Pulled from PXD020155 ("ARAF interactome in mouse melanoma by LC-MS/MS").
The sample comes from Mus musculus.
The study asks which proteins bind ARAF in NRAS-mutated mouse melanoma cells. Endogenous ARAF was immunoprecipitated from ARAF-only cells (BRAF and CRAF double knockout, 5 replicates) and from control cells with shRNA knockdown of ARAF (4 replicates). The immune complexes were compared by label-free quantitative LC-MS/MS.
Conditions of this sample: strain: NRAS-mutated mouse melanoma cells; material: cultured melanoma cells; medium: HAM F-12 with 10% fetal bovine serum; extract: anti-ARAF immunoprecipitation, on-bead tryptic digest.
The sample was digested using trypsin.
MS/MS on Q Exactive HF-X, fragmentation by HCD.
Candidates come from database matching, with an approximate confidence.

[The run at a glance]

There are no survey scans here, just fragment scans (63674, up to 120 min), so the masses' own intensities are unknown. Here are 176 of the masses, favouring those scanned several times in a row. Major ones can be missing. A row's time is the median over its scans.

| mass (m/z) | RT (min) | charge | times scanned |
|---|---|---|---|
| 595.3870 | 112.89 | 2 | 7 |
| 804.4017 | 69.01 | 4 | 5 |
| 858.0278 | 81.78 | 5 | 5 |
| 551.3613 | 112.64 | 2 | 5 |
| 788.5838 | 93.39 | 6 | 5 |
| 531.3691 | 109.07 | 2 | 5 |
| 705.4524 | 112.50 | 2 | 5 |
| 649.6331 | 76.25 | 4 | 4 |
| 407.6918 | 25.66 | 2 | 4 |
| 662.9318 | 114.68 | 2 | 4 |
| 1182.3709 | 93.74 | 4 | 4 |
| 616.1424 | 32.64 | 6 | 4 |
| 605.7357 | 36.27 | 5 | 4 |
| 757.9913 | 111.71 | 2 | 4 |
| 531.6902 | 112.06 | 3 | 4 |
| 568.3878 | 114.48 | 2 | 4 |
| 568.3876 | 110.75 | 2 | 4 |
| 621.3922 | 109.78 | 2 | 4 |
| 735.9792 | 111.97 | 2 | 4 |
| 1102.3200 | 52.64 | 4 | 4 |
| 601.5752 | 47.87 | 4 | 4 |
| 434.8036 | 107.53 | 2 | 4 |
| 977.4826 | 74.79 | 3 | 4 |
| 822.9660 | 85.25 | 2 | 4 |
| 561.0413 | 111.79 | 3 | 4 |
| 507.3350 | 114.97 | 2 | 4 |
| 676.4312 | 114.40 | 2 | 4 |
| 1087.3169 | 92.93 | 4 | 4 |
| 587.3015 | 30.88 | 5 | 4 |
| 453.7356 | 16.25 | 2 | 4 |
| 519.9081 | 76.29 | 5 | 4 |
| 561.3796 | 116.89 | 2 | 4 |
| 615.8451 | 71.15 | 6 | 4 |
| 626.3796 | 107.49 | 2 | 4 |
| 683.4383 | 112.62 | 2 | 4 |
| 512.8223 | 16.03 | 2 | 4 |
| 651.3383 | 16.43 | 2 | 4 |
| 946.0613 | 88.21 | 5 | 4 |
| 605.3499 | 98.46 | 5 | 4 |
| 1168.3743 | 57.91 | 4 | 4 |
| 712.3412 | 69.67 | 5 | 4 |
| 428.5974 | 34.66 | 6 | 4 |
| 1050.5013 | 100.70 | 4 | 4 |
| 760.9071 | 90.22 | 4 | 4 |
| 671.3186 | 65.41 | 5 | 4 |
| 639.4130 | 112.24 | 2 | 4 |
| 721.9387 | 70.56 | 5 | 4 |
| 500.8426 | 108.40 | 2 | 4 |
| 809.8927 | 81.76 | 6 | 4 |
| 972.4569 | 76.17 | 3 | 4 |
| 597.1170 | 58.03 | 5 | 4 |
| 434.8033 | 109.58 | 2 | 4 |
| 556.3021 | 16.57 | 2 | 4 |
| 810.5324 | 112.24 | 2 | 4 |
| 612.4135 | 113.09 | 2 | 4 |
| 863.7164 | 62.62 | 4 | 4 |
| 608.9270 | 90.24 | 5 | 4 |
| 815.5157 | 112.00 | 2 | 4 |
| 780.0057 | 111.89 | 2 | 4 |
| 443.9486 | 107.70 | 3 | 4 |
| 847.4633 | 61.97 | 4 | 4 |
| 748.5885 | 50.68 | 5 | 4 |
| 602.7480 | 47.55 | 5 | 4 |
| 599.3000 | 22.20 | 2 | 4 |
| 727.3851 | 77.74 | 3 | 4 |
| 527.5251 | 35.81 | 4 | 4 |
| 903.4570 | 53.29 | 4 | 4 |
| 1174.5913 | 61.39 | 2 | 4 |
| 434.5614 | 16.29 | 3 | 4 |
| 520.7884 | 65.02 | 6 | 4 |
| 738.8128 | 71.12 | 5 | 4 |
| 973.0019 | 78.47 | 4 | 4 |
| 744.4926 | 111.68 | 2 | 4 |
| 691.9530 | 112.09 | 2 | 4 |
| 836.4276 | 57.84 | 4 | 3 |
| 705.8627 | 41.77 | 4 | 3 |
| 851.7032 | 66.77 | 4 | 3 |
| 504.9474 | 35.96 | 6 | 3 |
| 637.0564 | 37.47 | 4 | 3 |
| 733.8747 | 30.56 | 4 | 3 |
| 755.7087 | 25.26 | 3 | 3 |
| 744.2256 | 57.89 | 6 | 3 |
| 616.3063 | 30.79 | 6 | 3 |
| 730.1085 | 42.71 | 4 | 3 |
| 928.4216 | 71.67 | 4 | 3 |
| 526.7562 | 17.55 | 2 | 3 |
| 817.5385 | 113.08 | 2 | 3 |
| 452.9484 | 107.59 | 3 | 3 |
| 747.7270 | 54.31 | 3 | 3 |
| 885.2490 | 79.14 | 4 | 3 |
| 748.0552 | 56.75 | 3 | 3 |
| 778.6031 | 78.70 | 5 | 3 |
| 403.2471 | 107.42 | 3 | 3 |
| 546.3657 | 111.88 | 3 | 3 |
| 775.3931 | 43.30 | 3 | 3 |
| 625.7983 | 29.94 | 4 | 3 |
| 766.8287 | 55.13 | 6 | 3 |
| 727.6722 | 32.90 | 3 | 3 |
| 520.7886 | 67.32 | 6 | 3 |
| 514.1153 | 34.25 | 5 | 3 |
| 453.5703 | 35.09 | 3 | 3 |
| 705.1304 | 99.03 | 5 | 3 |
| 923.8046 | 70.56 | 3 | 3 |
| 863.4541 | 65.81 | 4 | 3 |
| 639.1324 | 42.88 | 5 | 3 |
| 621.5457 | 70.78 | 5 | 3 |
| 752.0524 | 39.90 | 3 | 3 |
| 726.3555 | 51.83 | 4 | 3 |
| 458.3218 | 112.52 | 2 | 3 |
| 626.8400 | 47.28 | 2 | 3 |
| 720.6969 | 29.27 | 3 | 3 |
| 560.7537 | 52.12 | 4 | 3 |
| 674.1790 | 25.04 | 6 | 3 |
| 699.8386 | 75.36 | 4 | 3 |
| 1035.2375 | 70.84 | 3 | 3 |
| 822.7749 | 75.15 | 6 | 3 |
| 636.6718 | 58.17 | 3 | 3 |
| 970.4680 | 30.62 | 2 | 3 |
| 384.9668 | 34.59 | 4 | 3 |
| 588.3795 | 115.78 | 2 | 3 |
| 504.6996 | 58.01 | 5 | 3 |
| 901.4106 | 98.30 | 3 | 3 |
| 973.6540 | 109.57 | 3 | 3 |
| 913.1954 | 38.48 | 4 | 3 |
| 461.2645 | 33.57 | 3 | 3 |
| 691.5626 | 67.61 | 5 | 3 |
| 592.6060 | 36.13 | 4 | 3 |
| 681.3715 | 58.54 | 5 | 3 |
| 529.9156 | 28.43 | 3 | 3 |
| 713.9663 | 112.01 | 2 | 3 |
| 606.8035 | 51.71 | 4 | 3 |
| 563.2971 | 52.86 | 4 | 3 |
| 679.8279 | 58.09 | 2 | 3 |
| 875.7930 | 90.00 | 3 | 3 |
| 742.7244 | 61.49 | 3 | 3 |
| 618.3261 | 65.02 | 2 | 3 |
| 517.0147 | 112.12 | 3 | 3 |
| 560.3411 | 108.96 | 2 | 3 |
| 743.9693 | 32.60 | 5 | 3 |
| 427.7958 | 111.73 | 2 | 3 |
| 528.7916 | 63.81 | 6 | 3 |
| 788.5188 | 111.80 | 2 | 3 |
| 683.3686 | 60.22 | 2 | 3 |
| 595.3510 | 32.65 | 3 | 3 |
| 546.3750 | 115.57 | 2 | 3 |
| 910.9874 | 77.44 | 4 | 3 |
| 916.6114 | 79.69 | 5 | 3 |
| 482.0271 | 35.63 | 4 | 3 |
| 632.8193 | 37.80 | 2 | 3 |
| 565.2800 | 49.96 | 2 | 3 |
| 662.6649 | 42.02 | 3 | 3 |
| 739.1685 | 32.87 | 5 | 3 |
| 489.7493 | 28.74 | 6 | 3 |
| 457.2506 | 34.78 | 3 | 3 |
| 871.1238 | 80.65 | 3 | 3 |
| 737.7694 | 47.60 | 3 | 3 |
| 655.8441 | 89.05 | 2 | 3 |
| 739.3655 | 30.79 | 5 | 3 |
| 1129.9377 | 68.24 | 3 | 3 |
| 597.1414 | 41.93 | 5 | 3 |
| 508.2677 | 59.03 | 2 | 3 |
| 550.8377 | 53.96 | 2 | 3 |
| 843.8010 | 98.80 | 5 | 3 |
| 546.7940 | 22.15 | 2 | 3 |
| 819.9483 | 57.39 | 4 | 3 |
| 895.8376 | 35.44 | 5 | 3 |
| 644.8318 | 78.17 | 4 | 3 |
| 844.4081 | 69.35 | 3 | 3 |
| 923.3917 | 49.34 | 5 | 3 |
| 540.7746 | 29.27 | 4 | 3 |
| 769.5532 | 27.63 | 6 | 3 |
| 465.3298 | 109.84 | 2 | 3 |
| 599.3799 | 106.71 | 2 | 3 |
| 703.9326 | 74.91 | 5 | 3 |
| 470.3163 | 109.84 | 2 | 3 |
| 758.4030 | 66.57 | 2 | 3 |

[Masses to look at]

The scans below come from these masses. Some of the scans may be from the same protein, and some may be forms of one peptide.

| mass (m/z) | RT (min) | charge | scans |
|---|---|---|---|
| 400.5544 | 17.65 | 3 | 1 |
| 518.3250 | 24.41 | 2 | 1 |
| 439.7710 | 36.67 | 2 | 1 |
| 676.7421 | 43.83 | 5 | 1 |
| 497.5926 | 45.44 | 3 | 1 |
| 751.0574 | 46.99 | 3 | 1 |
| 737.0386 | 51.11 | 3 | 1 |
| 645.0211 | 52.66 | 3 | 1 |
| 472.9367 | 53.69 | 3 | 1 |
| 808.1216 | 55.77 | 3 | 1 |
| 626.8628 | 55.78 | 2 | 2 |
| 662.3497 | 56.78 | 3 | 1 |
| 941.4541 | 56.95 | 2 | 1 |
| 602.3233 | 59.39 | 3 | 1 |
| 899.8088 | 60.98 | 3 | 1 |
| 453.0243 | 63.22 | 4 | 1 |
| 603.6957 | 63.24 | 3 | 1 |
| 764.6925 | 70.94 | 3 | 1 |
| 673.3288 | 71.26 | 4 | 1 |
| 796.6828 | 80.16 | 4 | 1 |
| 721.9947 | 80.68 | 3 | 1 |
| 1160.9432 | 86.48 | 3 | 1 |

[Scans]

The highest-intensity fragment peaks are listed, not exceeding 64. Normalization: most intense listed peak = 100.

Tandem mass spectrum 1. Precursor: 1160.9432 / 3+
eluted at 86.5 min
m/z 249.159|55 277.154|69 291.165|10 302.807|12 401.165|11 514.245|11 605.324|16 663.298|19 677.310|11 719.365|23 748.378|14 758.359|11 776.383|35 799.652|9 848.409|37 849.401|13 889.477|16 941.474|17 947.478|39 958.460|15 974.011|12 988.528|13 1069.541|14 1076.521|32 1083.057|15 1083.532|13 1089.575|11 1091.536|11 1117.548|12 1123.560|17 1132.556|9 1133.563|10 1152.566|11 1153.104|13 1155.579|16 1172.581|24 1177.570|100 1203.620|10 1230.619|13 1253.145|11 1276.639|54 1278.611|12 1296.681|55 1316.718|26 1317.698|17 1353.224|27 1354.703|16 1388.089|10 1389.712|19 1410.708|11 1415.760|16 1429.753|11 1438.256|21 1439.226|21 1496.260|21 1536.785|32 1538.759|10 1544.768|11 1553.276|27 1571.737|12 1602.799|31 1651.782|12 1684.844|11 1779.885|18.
Matched peaks:
y3 +GSK 291.165
y7 605.324
y8 +N 719.365
y9 +E 848.409
y10 +V 947.478
y11 +E 1076.521
y12 +T 1177.570
y13 +V 1276.639
y14 +L 1389.712
y15 +F 1536.785
y18 +GAD 1779.885
y21++ +KEK 1083.057
y24++ +LQV 1253.145
y25++ +S 1296.681
y26++ +I 1353.224
y28++ +GL 1438.256
y30++ +DD 1553.276
b2 +IY 277.154
b6 663.298
b7 +L 776.383
b8 +I 889.477
b10 +SL 1089.575
b12 +QV 1316.718
y30-NH3++ 1544.768
b26-H2O++ 1429.753
a2 249.159
internal-DDGL 401.165
Interpretation: IYVDDGLISLQVKEKGADFLVTEVENGGSLGSK (99%)
Protein: Pyruvate kinase PKM (Pkm, P52480)

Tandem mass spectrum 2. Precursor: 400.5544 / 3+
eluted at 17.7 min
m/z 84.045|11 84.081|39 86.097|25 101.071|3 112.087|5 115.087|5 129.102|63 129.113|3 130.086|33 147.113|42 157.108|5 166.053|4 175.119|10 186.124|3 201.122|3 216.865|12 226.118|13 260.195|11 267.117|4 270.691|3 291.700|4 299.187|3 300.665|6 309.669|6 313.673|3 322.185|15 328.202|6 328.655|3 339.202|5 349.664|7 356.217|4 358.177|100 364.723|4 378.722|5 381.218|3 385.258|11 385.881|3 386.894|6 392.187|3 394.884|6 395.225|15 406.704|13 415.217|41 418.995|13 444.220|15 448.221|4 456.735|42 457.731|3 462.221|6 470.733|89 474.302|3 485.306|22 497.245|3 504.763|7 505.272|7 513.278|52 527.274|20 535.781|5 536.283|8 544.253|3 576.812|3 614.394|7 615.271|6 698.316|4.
Matched peaks:
y1 +K 147.113
y2 +L 260.195
y4 +PQ 485.306
y6++ +RD 378.722
b4 444.220
b5++ +R 300.665
b6++ +D 358.177
b7++ +P 406.704
b8++ +Q 470.733
b9++ +L 527.274
y1-H2O 129.102
y1-NH3 130.086
b6-NH3 698.316
b6-NH3++ 349.664
b8-NH3++ 462.221
a1 129.113
internal-PQ 226.118
internal-PQL 339.202
internal-RDPQ 497.245
Imm-Q-NH3 84.045
Imm-K-NH3 84.081
Imm-L/I 86.097
Imm-Q 101.071
Imm-R-NH3 112.087
Interpretation: RTADRDPQLK (99%)
Protein: Mediator of RNA polymerase II transcription subunit 24 (Med24, Q99K74)

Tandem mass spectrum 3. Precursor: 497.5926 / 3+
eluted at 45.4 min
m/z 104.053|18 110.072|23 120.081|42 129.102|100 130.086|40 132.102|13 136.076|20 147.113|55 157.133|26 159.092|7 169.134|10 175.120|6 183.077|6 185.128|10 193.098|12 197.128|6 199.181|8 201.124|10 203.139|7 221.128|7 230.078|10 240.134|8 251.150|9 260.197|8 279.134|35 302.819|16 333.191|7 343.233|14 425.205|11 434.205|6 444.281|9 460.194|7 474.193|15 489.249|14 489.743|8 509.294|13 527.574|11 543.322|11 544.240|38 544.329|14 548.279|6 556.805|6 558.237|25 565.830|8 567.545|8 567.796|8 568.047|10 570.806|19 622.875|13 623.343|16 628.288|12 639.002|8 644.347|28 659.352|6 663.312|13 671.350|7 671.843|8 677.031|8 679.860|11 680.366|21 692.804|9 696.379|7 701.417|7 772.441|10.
Matched peaks:
y1 +K 147.113
y9++ 509.294
y10++ +L 565.830
y11++ +D 623.343
y12++ +N 680.366
y1-H2O 129.102
y1-NH3 130.086
Imm-M 104.053
Interpretation: MNDLSEIRSVAQK (90%)
Protein: Phosphatidylinositide phosphatase SAC2 (Inpp5f, Q8CDA1)

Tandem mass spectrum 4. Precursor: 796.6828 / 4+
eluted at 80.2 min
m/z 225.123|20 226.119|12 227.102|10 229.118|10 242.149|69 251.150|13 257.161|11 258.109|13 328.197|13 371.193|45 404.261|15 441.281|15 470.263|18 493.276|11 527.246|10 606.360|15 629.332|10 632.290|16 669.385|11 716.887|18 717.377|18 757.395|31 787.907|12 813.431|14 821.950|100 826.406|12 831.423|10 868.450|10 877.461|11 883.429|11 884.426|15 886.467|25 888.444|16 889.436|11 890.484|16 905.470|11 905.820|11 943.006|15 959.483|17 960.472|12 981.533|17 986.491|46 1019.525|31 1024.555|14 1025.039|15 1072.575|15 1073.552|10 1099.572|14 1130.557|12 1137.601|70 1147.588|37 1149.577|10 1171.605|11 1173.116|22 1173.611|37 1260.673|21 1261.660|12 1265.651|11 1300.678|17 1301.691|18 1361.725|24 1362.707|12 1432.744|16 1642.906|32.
Matched peaks:
y3 +RTK 404.261
y7 890.484
y8 +E 1019.525
y9 +Q 1147.588
y10 +L 1260.673
y11 +T 1361.725
y12 +A 1432.744
y12++ 716.887
y14 +PL 1642.906
y14++ 821.950
y15++ +E 886.467
y16++ +L 943.006
y17++ +Y 1024.555
y19++ +PE 1137.601
y20++ +A 1173.116
y22++ +GK 1265.651
y26+++ 981.533
b2 +LQ 242.149
b3 +E 371.193
b4 +V 470.263
y9-NH3 1130.557
y14-NH3++ 813.431
y15-H2O++ 877.461
b2-NH3 225.123
b23-NH3++ 1261.660
internal-PE 227.102
internal-EV 229.118
internal-AGK 257.161
internal-QE 258.109
internal-AGKA 328.197
internal-PEYLE 632.290
y20++ 13C 1173.611
Interpretation: LQEVIAGKAPEYLEPLATLQENMQIRTK (99%)
Protein: Breast cancer metastasis-suppressor 1-like protein (Brms1l, Q3U1T3)

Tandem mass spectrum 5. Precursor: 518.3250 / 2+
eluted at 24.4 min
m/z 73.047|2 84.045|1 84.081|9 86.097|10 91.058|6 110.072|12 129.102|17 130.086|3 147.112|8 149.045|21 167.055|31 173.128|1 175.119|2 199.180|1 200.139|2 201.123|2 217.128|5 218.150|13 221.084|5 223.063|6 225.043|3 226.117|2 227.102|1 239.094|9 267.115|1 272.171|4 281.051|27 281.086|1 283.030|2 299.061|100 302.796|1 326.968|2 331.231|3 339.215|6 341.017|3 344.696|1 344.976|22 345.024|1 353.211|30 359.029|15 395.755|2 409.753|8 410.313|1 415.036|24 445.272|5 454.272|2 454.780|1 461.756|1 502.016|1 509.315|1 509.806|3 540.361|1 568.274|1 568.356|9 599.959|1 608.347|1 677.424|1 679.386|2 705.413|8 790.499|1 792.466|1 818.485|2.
Matched peaks:
y1 +K 147.112
y2 +A 218.150
y3 +I 331.231
b5 568.356
b6 +H 705.413
b6++ 353.211
b7++ +I 409.753
b8++ +A 445.272
y1-H2O 129.102
y1-NH3 130.086
y2-H2O 200.139
y2-NH3 201.123
b6-NH3++ 344.696
a5 540.361
a6 677.424
parent-H2O++ 509.315
parent-NH3++ 509.806
Imm-K-NH3 84.081
Imm-L/I 86.097
Imm-H 110.072
Interpretation: NRALLHIAK (95%)
Protein: Mediator of RNA polymerase II transcription subunit 24 (Med24, Q99K74)

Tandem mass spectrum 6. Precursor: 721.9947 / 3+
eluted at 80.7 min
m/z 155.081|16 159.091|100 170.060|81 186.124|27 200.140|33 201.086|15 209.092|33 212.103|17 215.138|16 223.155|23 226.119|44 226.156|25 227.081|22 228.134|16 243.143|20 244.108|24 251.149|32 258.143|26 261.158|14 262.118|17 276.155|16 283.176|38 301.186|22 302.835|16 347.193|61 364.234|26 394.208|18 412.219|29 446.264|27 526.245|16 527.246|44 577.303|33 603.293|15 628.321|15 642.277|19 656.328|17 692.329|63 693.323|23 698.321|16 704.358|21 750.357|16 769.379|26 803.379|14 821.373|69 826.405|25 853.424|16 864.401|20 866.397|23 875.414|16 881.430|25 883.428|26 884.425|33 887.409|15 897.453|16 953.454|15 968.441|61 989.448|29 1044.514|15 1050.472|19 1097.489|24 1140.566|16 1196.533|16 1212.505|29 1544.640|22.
Matched peaks:
y2 +EK 276.155
y3 +A 347.193
y4 +V 446.264
y5 +M 577.303
y6 +D 692.329
y7 +E 821.373
y8 +F 968.441
y9 +E 1097.489
y10 +D 1212.505
y11++ +A 642.277
y15++ 887.409
y17++ +GF 989.448
b2 +WG 244.108
b7 881.430
b10 +ADE 1196.533
y2-H2O 258.143
b5-NH3 603.293
b6-NH3 750.357
b7-NH3 864.401
b9-NH3 1050.472
internal-AE 201.086
internal-FN 262.118
Imm-W 159.091
Interpretation: WGFTKFNADEFEDMVAEK (99%)
Protein: Large ribosomal subunit protein uL16 (Rpl10, Q6ZWV3)

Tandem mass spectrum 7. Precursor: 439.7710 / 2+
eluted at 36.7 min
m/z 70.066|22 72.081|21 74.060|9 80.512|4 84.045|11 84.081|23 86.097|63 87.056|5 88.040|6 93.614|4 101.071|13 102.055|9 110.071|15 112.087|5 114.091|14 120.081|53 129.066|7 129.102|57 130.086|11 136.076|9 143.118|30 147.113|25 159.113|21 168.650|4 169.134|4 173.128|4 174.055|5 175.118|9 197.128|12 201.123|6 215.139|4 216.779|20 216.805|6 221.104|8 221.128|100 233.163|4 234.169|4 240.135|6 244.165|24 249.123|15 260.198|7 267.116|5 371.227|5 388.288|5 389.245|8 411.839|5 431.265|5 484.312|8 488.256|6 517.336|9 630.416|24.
Matched peaks:
y1 +K 147.113
y2 +L 260.198
y3 +K 388.288
y4 +E 517.336
y5 +L 630.416
y6++ +F 389.245
b2 +TF 249.123
y1-H2O 129.102
y1-NH3 130.086
a1 74.060
a2 221.128
internal-LEK 371.227
internal-LEKL 484.312
Imm-E-H2O 84.045
Imm-K-NH3 84.081
Imm-L/I 86.097
Imm-E 102.055
Imm-F 120.081
Interpretation: TFLEKLK (99%)
Protein: Glycylpeptide N-tetradecanoyltransferase 1 (Nmt1, O70310) (or a close relative)

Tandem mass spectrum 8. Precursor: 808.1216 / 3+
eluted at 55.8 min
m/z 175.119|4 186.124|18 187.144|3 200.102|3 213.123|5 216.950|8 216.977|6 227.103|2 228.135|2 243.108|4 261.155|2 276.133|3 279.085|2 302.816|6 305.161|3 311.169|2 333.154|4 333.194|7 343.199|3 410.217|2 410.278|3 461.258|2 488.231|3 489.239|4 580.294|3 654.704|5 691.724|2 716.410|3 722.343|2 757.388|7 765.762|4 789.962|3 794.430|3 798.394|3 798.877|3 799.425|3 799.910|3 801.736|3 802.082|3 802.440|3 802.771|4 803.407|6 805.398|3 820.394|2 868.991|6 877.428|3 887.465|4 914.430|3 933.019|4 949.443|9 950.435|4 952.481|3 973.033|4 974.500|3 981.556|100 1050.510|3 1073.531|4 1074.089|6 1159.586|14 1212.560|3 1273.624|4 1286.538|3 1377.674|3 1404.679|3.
Matched peaks:
y1 +R 175.119
y14++ 789.962
y16++ +GT 868.991
y17++ +Q 933.019
y18++ +P 981.556
y20++ +GK 1074.089
y20+++ 716.410
b3 +GAF 276.133
b4 +G 333.154
b5 +K 461.258
y4-NH3 489.239
y18-NH3++ 973.033
a4 305.161
parent-NH3+++ 802.440
parent-NH3+++ 13C 802.771
Interpretation: GAFGKPQGTVARVHIGQVIMSIR (90%)
Protein: Large ribosomal subunit protein uL16 (Rpl10, Q6ZWV3) (or a close relative)

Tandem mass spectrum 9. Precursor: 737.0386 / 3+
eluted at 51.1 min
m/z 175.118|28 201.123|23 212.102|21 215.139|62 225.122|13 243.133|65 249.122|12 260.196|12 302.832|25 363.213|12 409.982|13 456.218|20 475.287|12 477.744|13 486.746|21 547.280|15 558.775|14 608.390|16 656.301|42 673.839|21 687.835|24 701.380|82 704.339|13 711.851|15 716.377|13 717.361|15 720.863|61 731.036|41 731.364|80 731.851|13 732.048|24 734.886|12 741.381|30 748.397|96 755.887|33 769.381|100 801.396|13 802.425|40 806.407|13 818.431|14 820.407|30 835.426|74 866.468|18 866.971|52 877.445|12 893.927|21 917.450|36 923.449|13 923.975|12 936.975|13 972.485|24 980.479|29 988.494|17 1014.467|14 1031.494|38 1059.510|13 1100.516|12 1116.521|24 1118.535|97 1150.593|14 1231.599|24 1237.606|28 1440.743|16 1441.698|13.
Matched peaks:
y1 +R 175.118
y6 748.397
y7 +S 835.426
y8 +H 972.485
y8++ 486.746
y9 +S 1059.510
y10 +G 1116.521
y10++ 558.775
y14 1440.743
y14++ 720.863
y17++ +EAL 877.445
b4 456.218
b6 +EA 656.301
b7 +L 769.381
b9 +PG 923.449
b10 +G 980.479
b11++ +L 547.280
b12 +G 1150.593
b13 +S 1237.606
b14++ +H 687.835
b15++ +S 731.364
y8-H2O++ 477.744
y14-H2O++ 711.851
a7 741.381
parent-H2O+++ 731.036
internal-PGG 212.102
internal-LE-CO 215.139
internal-LE-H2O 225.122
internal-LE 243.133
Interpretation: RSPDEALPGGLGSHSPYALER (99%)
Protein: Protein PRRC2B (Prrc2b, Q7TPM1)

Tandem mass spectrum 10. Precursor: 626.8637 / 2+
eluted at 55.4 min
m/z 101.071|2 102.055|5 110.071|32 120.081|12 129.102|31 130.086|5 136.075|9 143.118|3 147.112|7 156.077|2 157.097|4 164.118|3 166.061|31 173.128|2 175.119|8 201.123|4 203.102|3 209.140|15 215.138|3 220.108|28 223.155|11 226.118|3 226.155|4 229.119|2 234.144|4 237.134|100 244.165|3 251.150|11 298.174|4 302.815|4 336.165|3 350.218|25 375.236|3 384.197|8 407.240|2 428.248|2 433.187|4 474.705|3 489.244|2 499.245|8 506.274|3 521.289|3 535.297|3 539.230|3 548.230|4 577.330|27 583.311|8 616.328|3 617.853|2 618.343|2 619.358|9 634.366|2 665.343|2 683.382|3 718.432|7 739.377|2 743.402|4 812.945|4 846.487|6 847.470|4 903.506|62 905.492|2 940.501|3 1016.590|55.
Matched peaks:
y1 +R 175.119
y3 +SI 375.236
y4 +M 506.274
y5 +I 619.358
y6 +V 718.432
y7 +Q 846.487
y8 +G 903.506
y9 +I 1016.590
y10++ +H 577.330
b2 +VH 237.134
b3 +I 350.218
b4 +G 407.240
b5 +Q 535.297
b6 +V 634.366
y4-NH3 489.244
a2 209.140
parent-H2O++ 617.853
parent-NH3++ 618.343
internal-SI-CO 173.128
internal-SI 201.123
internal-HI-CO 223.155
internal-HI 251.150
Imm-Q 101.071
Imm-H 110.071
Interpretation: VHIGQVIMSIR (99%)
Protein: Large ribosomal subunit protein uL16 (Rpl10, Q6ZWV3) (or a close relative)

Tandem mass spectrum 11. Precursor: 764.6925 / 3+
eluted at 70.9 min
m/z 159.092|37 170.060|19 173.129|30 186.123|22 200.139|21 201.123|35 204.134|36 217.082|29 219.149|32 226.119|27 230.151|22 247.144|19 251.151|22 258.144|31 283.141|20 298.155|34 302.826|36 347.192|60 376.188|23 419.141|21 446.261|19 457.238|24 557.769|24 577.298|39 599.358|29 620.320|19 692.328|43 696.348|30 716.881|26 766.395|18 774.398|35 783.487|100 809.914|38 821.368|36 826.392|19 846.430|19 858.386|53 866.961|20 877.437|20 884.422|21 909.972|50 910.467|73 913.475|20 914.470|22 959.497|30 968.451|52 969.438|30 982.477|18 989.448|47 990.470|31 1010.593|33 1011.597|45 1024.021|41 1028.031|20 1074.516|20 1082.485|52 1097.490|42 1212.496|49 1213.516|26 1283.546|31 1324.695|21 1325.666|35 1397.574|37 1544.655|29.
Compared with scan 6, this peptide measures about 128.09 Da heavier. The peaks in common include scan 6's y3, y4, y5, y6, y7, y9, y10 and y17++.
Matched peaks:
y3 +AEK 347.192
y4 +V 446.261
y5 +M 577.298
y6 +D 692.328
y7 +E 821.368
y9 +EF 1097.490
y10 +D 1212.496
y11 +A 1283.546
y12 +N 1397.574
y13 +F 1544.655
y17++ 989.448
y18++ +W 1082.485
b5 620.320
b14++ 858.386
y2-H2O 258.144
b2-NH3 298.155
Imm-W 159.092
Interpretation: KWGFTKFNADEFEDMVAEK (99%)
Protein: Large ribosomal subunit protein uL16 (Rpl10, Q6ZWV3)

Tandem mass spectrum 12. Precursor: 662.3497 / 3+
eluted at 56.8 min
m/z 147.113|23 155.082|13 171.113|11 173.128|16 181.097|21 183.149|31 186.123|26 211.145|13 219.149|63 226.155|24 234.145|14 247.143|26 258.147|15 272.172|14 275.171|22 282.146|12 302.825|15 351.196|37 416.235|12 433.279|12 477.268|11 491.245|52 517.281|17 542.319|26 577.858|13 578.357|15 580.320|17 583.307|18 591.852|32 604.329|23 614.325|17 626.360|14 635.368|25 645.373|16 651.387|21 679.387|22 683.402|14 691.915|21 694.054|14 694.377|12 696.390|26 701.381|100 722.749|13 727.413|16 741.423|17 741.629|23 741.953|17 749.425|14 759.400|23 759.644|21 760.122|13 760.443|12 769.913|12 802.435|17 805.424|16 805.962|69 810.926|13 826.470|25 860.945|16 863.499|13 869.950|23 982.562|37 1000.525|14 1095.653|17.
Matched peaks:
y1 +K 147.113
y2 +S 234.145
y4 +KD 477.268
y5 +H 614.325
y6 +L 727.413
y7 +V 826.470
y9 +GV 982.562
y10 +L 1095.653
y14++ 769.913
y15++ +A 805.424
y16++ +E 869.950
b2 +VF 247.143
y16-H2O++ 860.945
a2 219.149
Interpretation: VFEANEEALGVVLHKDSK (99%)
Protein: Mitochondrial import inner membrane translocase subunit TIM44 (Timm44, O35857)
Probably mixed in: IGPKKPLPDHVSIVEPKDEILPTTPISEQK/5 at m/z 661.97, with b2 171.113, y2 275.171, y4 491.245, y5 604.329, y6 701.381, y9 1000.525

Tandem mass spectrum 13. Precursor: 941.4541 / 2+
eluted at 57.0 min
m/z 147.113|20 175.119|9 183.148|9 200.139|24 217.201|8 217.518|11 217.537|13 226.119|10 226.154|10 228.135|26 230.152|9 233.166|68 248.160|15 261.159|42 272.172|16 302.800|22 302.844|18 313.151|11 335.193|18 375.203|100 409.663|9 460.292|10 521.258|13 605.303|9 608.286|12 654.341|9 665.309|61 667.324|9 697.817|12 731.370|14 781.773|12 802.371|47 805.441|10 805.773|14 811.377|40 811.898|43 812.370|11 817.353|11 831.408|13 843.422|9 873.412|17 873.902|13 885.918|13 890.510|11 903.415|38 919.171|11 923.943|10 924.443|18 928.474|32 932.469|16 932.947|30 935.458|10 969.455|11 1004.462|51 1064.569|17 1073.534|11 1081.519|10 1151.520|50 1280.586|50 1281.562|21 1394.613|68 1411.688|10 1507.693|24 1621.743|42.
Matched peaks:
y1 +K 147.113
y2 +T 248.160
y3 +S 335.193
y5 +GE 521.258
y6 +S 608.286
y7 +G 665.309
y8 +H 802.371
y9 +T 903.415
y10 +T 1004.462
y11 +F 1151.520
y12 +E 1280.586
y13 +N 1394.613
y13++ 697.817
y14 +L 1507.693
y15 +N 1621.743
y15++ 811.377
b2 +FI 261.159
b3 +N 375.203
b6 +LNE 731.370
y2-H2O 230.152
a2 233.166
parent-NH3++ 932.947
internal-IN-CO 200.139
internal-IN 228.135
Interpretation: FINLNEFTTHGSGESTK (99%)
Protein: Mediator of RNA polymerase II transcription subunit 24 (Med24, Q99K74)

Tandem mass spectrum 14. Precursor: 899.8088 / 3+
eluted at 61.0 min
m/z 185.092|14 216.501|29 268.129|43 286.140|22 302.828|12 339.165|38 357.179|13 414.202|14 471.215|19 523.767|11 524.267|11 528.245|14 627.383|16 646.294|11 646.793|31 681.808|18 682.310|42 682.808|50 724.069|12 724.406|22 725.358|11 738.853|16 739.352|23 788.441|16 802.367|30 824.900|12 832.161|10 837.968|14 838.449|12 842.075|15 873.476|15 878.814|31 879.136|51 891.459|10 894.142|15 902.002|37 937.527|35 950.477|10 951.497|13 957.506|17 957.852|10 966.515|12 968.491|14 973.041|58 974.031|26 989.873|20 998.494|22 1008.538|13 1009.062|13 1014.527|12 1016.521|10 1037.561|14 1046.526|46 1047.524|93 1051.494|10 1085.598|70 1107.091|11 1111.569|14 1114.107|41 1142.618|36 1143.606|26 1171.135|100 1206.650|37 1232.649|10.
Matched peaks:
y15++ 724.406
y17++ +GA 788.441
y18++ +V 837.968
y19++ +A 873.476
y20++ +G 902.002
y21++ +A 937.527
y22++ +A 973.041
y25++ +PGA 1085.598
y26++ +G 1114.107
y27++ +G 1142.618
y28++ +G 1171.135
y29++ +A 1206.650
y30+++ +T 838.449
b2 +[+42.0106]-AA 185.092
b3 +T 286.140
b4 +A 357.179
b5 +G 414.202
b6 +G 471.215
b7 +G 528.245
b9 +PG 682.310
b3-H2O 268.129
b4-H2O 339.165
parent-NH3+++ 894.142
Interpretation: [+42.0106]-AATAGGGPGAAAGAVGAGGAAAASGLAVYRRK (90%)
Protein: SWI/SNF complex subunit SMARCC1 (Smarcc1, P97496)

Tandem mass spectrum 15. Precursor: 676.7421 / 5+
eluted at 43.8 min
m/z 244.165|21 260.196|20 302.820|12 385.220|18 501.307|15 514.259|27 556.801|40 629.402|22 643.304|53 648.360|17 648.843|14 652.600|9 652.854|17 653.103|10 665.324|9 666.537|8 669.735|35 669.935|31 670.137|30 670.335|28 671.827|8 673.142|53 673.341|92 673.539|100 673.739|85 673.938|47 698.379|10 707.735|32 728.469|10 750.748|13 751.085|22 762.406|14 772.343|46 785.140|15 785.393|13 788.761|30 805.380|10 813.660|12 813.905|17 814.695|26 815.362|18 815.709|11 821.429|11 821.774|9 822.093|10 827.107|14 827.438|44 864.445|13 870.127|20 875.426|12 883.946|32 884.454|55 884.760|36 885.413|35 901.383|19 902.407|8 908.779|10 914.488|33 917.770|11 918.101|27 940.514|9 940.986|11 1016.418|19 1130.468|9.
Matched peaks: no assignments
Interpretation: unassigned

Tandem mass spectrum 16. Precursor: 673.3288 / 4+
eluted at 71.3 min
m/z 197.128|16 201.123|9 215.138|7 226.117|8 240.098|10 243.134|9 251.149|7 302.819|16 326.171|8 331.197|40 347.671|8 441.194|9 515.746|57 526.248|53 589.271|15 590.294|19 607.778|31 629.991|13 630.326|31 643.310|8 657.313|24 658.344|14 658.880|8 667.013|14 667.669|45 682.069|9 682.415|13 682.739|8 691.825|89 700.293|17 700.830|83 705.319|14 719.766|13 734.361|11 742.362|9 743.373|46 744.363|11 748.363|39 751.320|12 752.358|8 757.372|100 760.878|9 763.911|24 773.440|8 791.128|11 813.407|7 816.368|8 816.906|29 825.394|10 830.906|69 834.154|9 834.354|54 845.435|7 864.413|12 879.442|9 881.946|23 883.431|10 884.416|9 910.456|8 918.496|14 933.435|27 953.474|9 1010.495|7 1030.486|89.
Matched peaks:
y3 +PSK 331.197
y5 +MQ 590.294
y6 +D 705.319
y8 +VE 933.435
y9 +P 1030.486
y9++ 515.746
b5++ 347.671
b8++ +IED 526.248
b9++ +Y 607.778
b10++ +V 657.313
b11++ +S 700.830
b12++ +L 757.372
b13++ +F 830.906
b11-H2O++ 691.825
b12-H2O++ 748.363
internal-PV 197.128
internal-SL 201.123
internal-IE-CO 215.138
internal-QP 226.117
internal-IE 243.134
internal-PVE 326.171
internal-PVED 441.194
internal-PVEDMQ 700.293
Interpretation: RHREDIEDYVSLFPVEDMQPSK (99%)
Protein: Mediator of RNA polymerase II transcription subunit 24 (Med24, Q99K74)

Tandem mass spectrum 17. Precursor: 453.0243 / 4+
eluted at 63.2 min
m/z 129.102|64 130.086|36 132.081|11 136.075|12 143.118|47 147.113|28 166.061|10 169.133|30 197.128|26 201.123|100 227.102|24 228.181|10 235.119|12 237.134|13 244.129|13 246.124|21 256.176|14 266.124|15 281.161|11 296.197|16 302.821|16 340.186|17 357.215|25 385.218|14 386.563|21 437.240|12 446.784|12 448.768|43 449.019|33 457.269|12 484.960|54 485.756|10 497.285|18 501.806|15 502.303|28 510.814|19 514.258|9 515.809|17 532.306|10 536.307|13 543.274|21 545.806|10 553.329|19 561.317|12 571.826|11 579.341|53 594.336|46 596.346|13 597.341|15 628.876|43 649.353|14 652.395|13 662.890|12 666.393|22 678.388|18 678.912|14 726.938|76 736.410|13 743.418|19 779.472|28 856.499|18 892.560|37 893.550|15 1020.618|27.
Matched peaks:
y1 +K 147.113
y5 666.393
y6 +L 779.472
y7 +L 892.560
y7++ 446.784
y8 +Q 1020.618
y8++ 510.814
y9++ +H 579.341
y9+++ 386.563
y10++ +V 628.876
y12++ +PV 726.938
y12+++ 484.960
b2 +KD 244.129
b3 +I 357.215
b5 +PV 553.329
b6 +V 652.395
b9++ +HQL 515.809
y1-H2O 129.102
y1-NH3 130.086
y8-H2O++ 501.806
y8-NH3++ 502.303
b2-NH3 227.102
b3-NH3 340.186
b4-NH3 437.240
b5-NH3 536.307
parent-NH3++++ 448.768
internal-PV-CO 169.133
internal-PV 197.128
internal-LS 201.123
internal-VH 237.134
internal-HQ 266.124
internal-PVV 296.197
internal-PVVHQ 561.317
Imm-Y 136.075
parent-NH3++++ 13C 449.019
Interpretation: KDIPVVHQLLSRYLK (99%)
Protein: Glycylpeptide N-tetradecanoyltransferase 1 (Nmt1, O70310)

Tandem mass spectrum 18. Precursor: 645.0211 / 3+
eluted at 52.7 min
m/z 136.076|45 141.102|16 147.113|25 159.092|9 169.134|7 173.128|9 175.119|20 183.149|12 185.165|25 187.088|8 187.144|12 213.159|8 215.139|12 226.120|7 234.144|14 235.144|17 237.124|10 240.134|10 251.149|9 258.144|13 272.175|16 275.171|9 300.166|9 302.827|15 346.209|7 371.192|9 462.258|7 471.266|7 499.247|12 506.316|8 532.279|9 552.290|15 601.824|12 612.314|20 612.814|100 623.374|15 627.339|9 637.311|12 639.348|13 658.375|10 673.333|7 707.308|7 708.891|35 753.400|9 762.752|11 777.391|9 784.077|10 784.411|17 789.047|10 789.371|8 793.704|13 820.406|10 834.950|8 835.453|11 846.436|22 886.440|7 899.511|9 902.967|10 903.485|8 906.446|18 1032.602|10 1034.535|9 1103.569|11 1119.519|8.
Matched peaks:
y1 +K 147.113
y2 +S 234.144
y4 +EV 462.258
y7 +SLD 777.391
y8 +E 906.446
y9 +K 1034.535
y14++ 753.400
y16++ +GE 846.436
y17++ +L 902.967
b9 899.511
y6-NH3 673.333
b3-H2O++ 141.102
parent-NH3+++ 639.348
Interpretation: KLGELTGTVKESLDEVSK (99%)
Protein: Mitochondrial import inner membrane translocase subunit TIM44 (Timm44, O35857)

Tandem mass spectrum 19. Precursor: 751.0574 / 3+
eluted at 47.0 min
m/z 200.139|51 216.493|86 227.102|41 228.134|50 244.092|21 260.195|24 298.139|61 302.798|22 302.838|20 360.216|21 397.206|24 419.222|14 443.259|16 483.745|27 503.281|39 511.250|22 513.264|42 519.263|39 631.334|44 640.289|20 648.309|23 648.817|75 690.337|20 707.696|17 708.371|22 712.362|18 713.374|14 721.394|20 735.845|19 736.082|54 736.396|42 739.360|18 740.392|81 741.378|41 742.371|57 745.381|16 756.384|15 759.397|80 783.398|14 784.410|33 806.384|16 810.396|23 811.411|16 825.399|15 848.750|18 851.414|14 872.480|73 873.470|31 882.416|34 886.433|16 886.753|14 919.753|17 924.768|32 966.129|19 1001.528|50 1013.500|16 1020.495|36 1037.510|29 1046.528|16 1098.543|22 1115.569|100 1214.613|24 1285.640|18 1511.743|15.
Matched peaks:
y2 +LK 260.195
y4 +NE 503.281
y5 +Q 631.334
y6 +Q 759.397
y7 +I 872.480
y8 +E 1001.528
y9 +N 1115.569
y10 +V 1214.613
y13 +PEA 1511.743
y13++ 756.384
b2 +VQ 228.134
b4 +KS 443.259
b7 +PAE 740.392
b8++ +P 419.222
b9++ +E 483.745
b10 +A 1037.510
b10++ 519.263
b13++ +VNE 690.337
y6-H2O 741.378
y6-NH3 742.371
y9-NH3 1098.543
b10-NH3 1020.495
a2 200.139
parent-NH3+++ 745.381
internal-EP 227.102
internal-NE 244.092
internal-PAE 298.139
internal-PEAV 397.206
internal-PEAVN 511.250
internal-PEAVNE 640.289
Interpretation: VQKSPAEPEAVNEIQQNELK (99%)
Protein: Phosphatidylinositide phosphatase SAC2 (Inpp5f, Q8CDA1)

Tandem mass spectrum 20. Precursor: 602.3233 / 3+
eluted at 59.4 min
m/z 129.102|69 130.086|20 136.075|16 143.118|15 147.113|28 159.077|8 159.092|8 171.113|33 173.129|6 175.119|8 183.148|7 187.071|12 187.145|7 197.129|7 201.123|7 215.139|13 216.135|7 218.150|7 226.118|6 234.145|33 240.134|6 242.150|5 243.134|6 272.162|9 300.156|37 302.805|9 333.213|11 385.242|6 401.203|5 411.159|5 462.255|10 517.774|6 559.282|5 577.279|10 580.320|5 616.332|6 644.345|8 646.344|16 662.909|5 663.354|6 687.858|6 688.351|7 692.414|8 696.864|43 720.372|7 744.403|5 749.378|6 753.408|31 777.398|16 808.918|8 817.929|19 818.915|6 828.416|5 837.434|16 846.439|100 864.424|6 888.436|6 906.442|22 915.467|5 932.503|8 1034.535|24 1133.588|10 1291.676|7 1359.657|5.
Compared with scan 18, this peptide measures about 128.09 Da lighter. Shared peaks include that scan's y1, y2, y4, y7, y8, y9, y14++ and y16++.
Matched peaks:
y1 +K 147.113
y2 +S 234.145
y3 +V 333.213
y4 +E 462.255
y5 +D 577.279
y7 +SL 777.398
y8 +E 906.442
y9 +K 1034.535
y9++ 517.774
y12 +GTV 1291.676
y12++ 646.344
y13++ +T 696.864
y14++ +L 753.408
y15++ +E 817.929
y16++ +G 846.439
b2 +LG 171.113
b3 +E 300.156
y1-H2O 129.102
y1-NH3 130.086
y2-H2O 216.135
y8-H2O 888.436
y13-H2O++ 687.858
y13-NH3++ 688.351
y14-H2O++ 744.403
y15-H2O++ 808.918
y16-H2O++ 837.434
b13-H2O++ 663.354
a2 143.118
a3 272.162
internal-TG 159.077
internal-TV-CO 173.129
internal-GE 187.071
internal-LT-CO 187.145
internal-LT-H2O 197.129
internal-TV 201.123
internal-LT 215.139
internal-EL 243.134
internal-GELT 401.203
Interpretation: LGELTGTVKESLDEVSK (99%)
Protein: Mitochondrial import inner membrane translocase subunit TIM44 (Timm44, O35857)

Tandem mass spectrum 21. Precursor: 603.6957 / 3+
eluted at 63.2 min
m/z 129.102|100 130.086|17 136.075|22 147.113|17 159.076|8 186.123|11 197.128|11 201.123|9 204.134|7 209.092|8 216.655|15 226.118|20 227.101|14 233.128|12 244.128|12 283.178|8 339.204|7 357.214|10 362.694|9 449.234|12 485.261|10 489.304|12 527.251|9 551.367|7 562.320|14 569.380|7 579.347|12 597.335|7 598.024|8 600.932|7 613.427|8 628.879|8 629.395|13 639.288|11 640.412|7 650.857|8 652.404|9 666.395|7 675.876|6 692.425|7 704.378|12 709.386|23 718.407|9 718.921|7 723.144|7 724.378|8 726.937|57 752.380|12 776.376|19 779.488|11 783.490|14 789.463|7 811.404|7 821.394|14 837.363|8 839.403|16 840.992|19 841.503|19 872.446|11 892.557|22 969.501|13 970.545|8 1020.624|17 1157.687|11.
Same neutral mass as scan 17, in a different charge state and at about the same time. Shared peaks include scan 17's y1, y5, y6, y7, y8, y9++, y10++ and y12++.
Matched peaks:
y1 +K 147.113
y5 666.395
y6 +L 779.488
y7 +L 892.557
y8 +Q 1020.624
y9 +H 1157.687
y9++ 579.347
y10++ +V 628.879
y12++ +PV 726.937
y13++ +I 783.490
y14++ +D 840.992
b2 +KD 244.128
b3 +I 357.214
b6 +PVV 652.404
b7 +H 789.463
y1-H2O 129.102
y1-NH3 130.086
b2-H2O 226.118
b2-NH3 227.101
b3-H2O 339.204
parent-NH3+++ 598.024
Imm-Y 136.075
Interpretation: KDIPVVHQLLSRYLK (99%)
Protein: Glycylpeptide N-tetradecanoyltransferase 1 (Nmt1, O70310)

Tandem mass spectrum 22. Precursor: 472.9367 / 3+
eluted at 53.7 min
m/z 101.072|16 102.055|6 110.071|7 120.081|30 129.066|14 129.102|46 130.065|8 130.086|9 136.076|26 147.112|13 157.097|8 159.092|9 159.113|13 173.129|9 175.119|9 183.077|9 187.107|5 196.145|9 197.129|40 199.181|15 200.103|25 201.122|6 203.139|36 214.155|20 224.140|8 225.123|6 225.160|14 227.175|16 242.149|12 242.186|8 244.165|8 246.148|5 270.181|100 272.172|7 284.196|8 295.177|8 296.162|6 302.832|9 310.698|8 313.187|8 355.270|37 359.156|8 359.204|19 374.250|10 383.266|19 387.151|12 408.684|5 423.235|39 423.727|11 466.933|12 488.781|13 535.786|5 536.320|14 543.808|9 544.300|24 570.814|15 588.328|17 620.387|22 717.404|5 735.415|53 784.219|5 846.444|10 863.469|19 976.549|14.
Matched peaks:
y1 +K 147.112
y3 +RA 374.250
y5 +FV 620.387
y5++ 310.698
y6 +D 735.415
y7 +Q 863.469
y8 +L 976.549
y8++ 488.781
y10++ +AQ 588.328
b2 +QI 242.149
b3 +A 313.187
y1-H2O 129.102
y1-NH3 130.086
y2-NH3 201.122
y6-H2O 717.404
y6-H2O++ 359.204
y7-NH3 846.444
y7-NH3++ 423.727
y9-H2O++ 543.808
y9-NH3++ 544.300
b2-H2O 224.140
b2-NH3 225.123
b3-H2O 295.177
b3-NH3 296.162
b4-H2O 423.235
b5-H2O 536.320
a1 101.072
a2 214.155
parent-H2O+++ 466.933
internal-AQ 200.103
Imm-F 120.081
Interpretation: QIAQLQDFVRAK (99%)
Protein: Syntaxin-5 (Stx5, Q8K1E0)

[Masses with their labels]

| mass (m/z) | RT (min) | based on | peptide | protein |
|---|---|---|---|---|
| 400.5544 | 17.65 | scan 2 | RTADRDPQLK | Med24 |
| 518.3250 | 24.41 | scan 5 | NRALLHIAK | Med24 |
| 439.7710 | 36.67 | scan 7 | TFLEKLK | Nmt1 (or a close relative) |
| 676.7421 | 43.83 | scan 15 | unknown | - |
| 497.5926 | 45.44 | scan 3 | MNDLSEIRSVAQK | Inpp5f |
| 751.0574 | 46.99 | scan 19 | VQKSPAEPEAVNEIQQNELK | Inpp5f |
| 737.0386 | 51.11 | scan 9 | RSPDEALPGGLGSHSPYALER | Prrc2b |
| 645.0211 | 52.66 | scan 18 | KLGELTGTVKESLDEVSK | Timm44 |
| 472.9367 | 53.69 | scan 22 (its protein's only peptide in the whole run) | QIAQLQDFVRAK | Stx5 (rests on one peptide) |
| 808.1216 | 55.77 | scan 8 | GAFGKPQGTVARVHIGQVIMSIR | Rpl10 (or a close relative) |
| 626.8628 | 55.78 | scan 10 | VHIGQVIMSIR | Rpl10 (or a close relative) |
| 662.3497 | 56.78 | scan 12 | VFEANEEALGVVLHKDSK | Timm44 |
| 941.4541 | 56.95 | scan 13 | FINLNEFTTHGSGESTK | Med24 |
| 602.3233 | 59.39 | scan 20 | LGELTGTVKESLDEVSK | Timm44 |
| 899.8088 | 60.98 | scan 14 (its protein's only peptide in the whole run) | [+42.0106]-AATAGGGPGAAAGAVGAGGAAAASGLAVYRRK | Smarcc1 (rests on one peptide) |
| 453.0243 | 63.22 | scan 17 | KDIPVVHQLLSRYLK | Nmt1 |
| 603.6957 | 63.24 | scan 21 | KDIPVVHQLLSRYLK | Nmt1 |
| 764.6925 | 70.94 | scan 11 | KWGFTKFNADEFEDMVAEK | Rpl10 |
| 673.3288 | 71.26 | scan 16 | RHREDIEDYVSLFPVEDMQPSK | Med24 |
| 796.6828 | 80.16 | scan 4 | LQEVIAGKAPEYLEPLATLQENMQIRTK | Brms1l |
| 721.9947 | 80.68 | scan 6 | WGFTKFNADEFEDMVAEK | Rpl10 |
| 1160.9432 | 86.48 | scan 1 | IYVDDGLISLQVKEKGADFLVTEVENGGSLGSK | Pkm |

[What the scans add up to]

- Scans 2, 5, 13 and 16: 4 peptides of Mediator of RNA polymerase II transcription subunit 24 (Med24, Q99K74). These scans cover residues 174-182, 385-394, 466-482 and 833-854 of its 987 residues.
- Scans 3 and 19: 2 peptides of Phosphatidylinositide phosphatase SAC2 (Inpp5f, Q8CDA1). These scans cover residues 972-984 and 1100-1119 of its 1132 residues.
- Scans 6, 8, 10 and 11: 4 peptides of Large ribosomal subunit protein uL16 (Rpl10, Q6ZWV3). These scans cover residues 117-139 and 170-188 of its 214 residues. 2 of the peptides could also come from a close relative.
- Scans 7, 17 and 21: 2 peptides of Glycylpeptide N-tetradecanoyltransferase 1 (Nmt1, O70310). These scans cover residues 344-358 and 460-466 of its 496 residues. 1 of the peptides could also come from a close relative.
- Scans 12, 18 and 20: 3 peptides of Mitochondrial import inner membrane translocase subunit TIM44 (Timm44, O35857). These scans cover residues 121-138 and 223-240 of its 452 residues.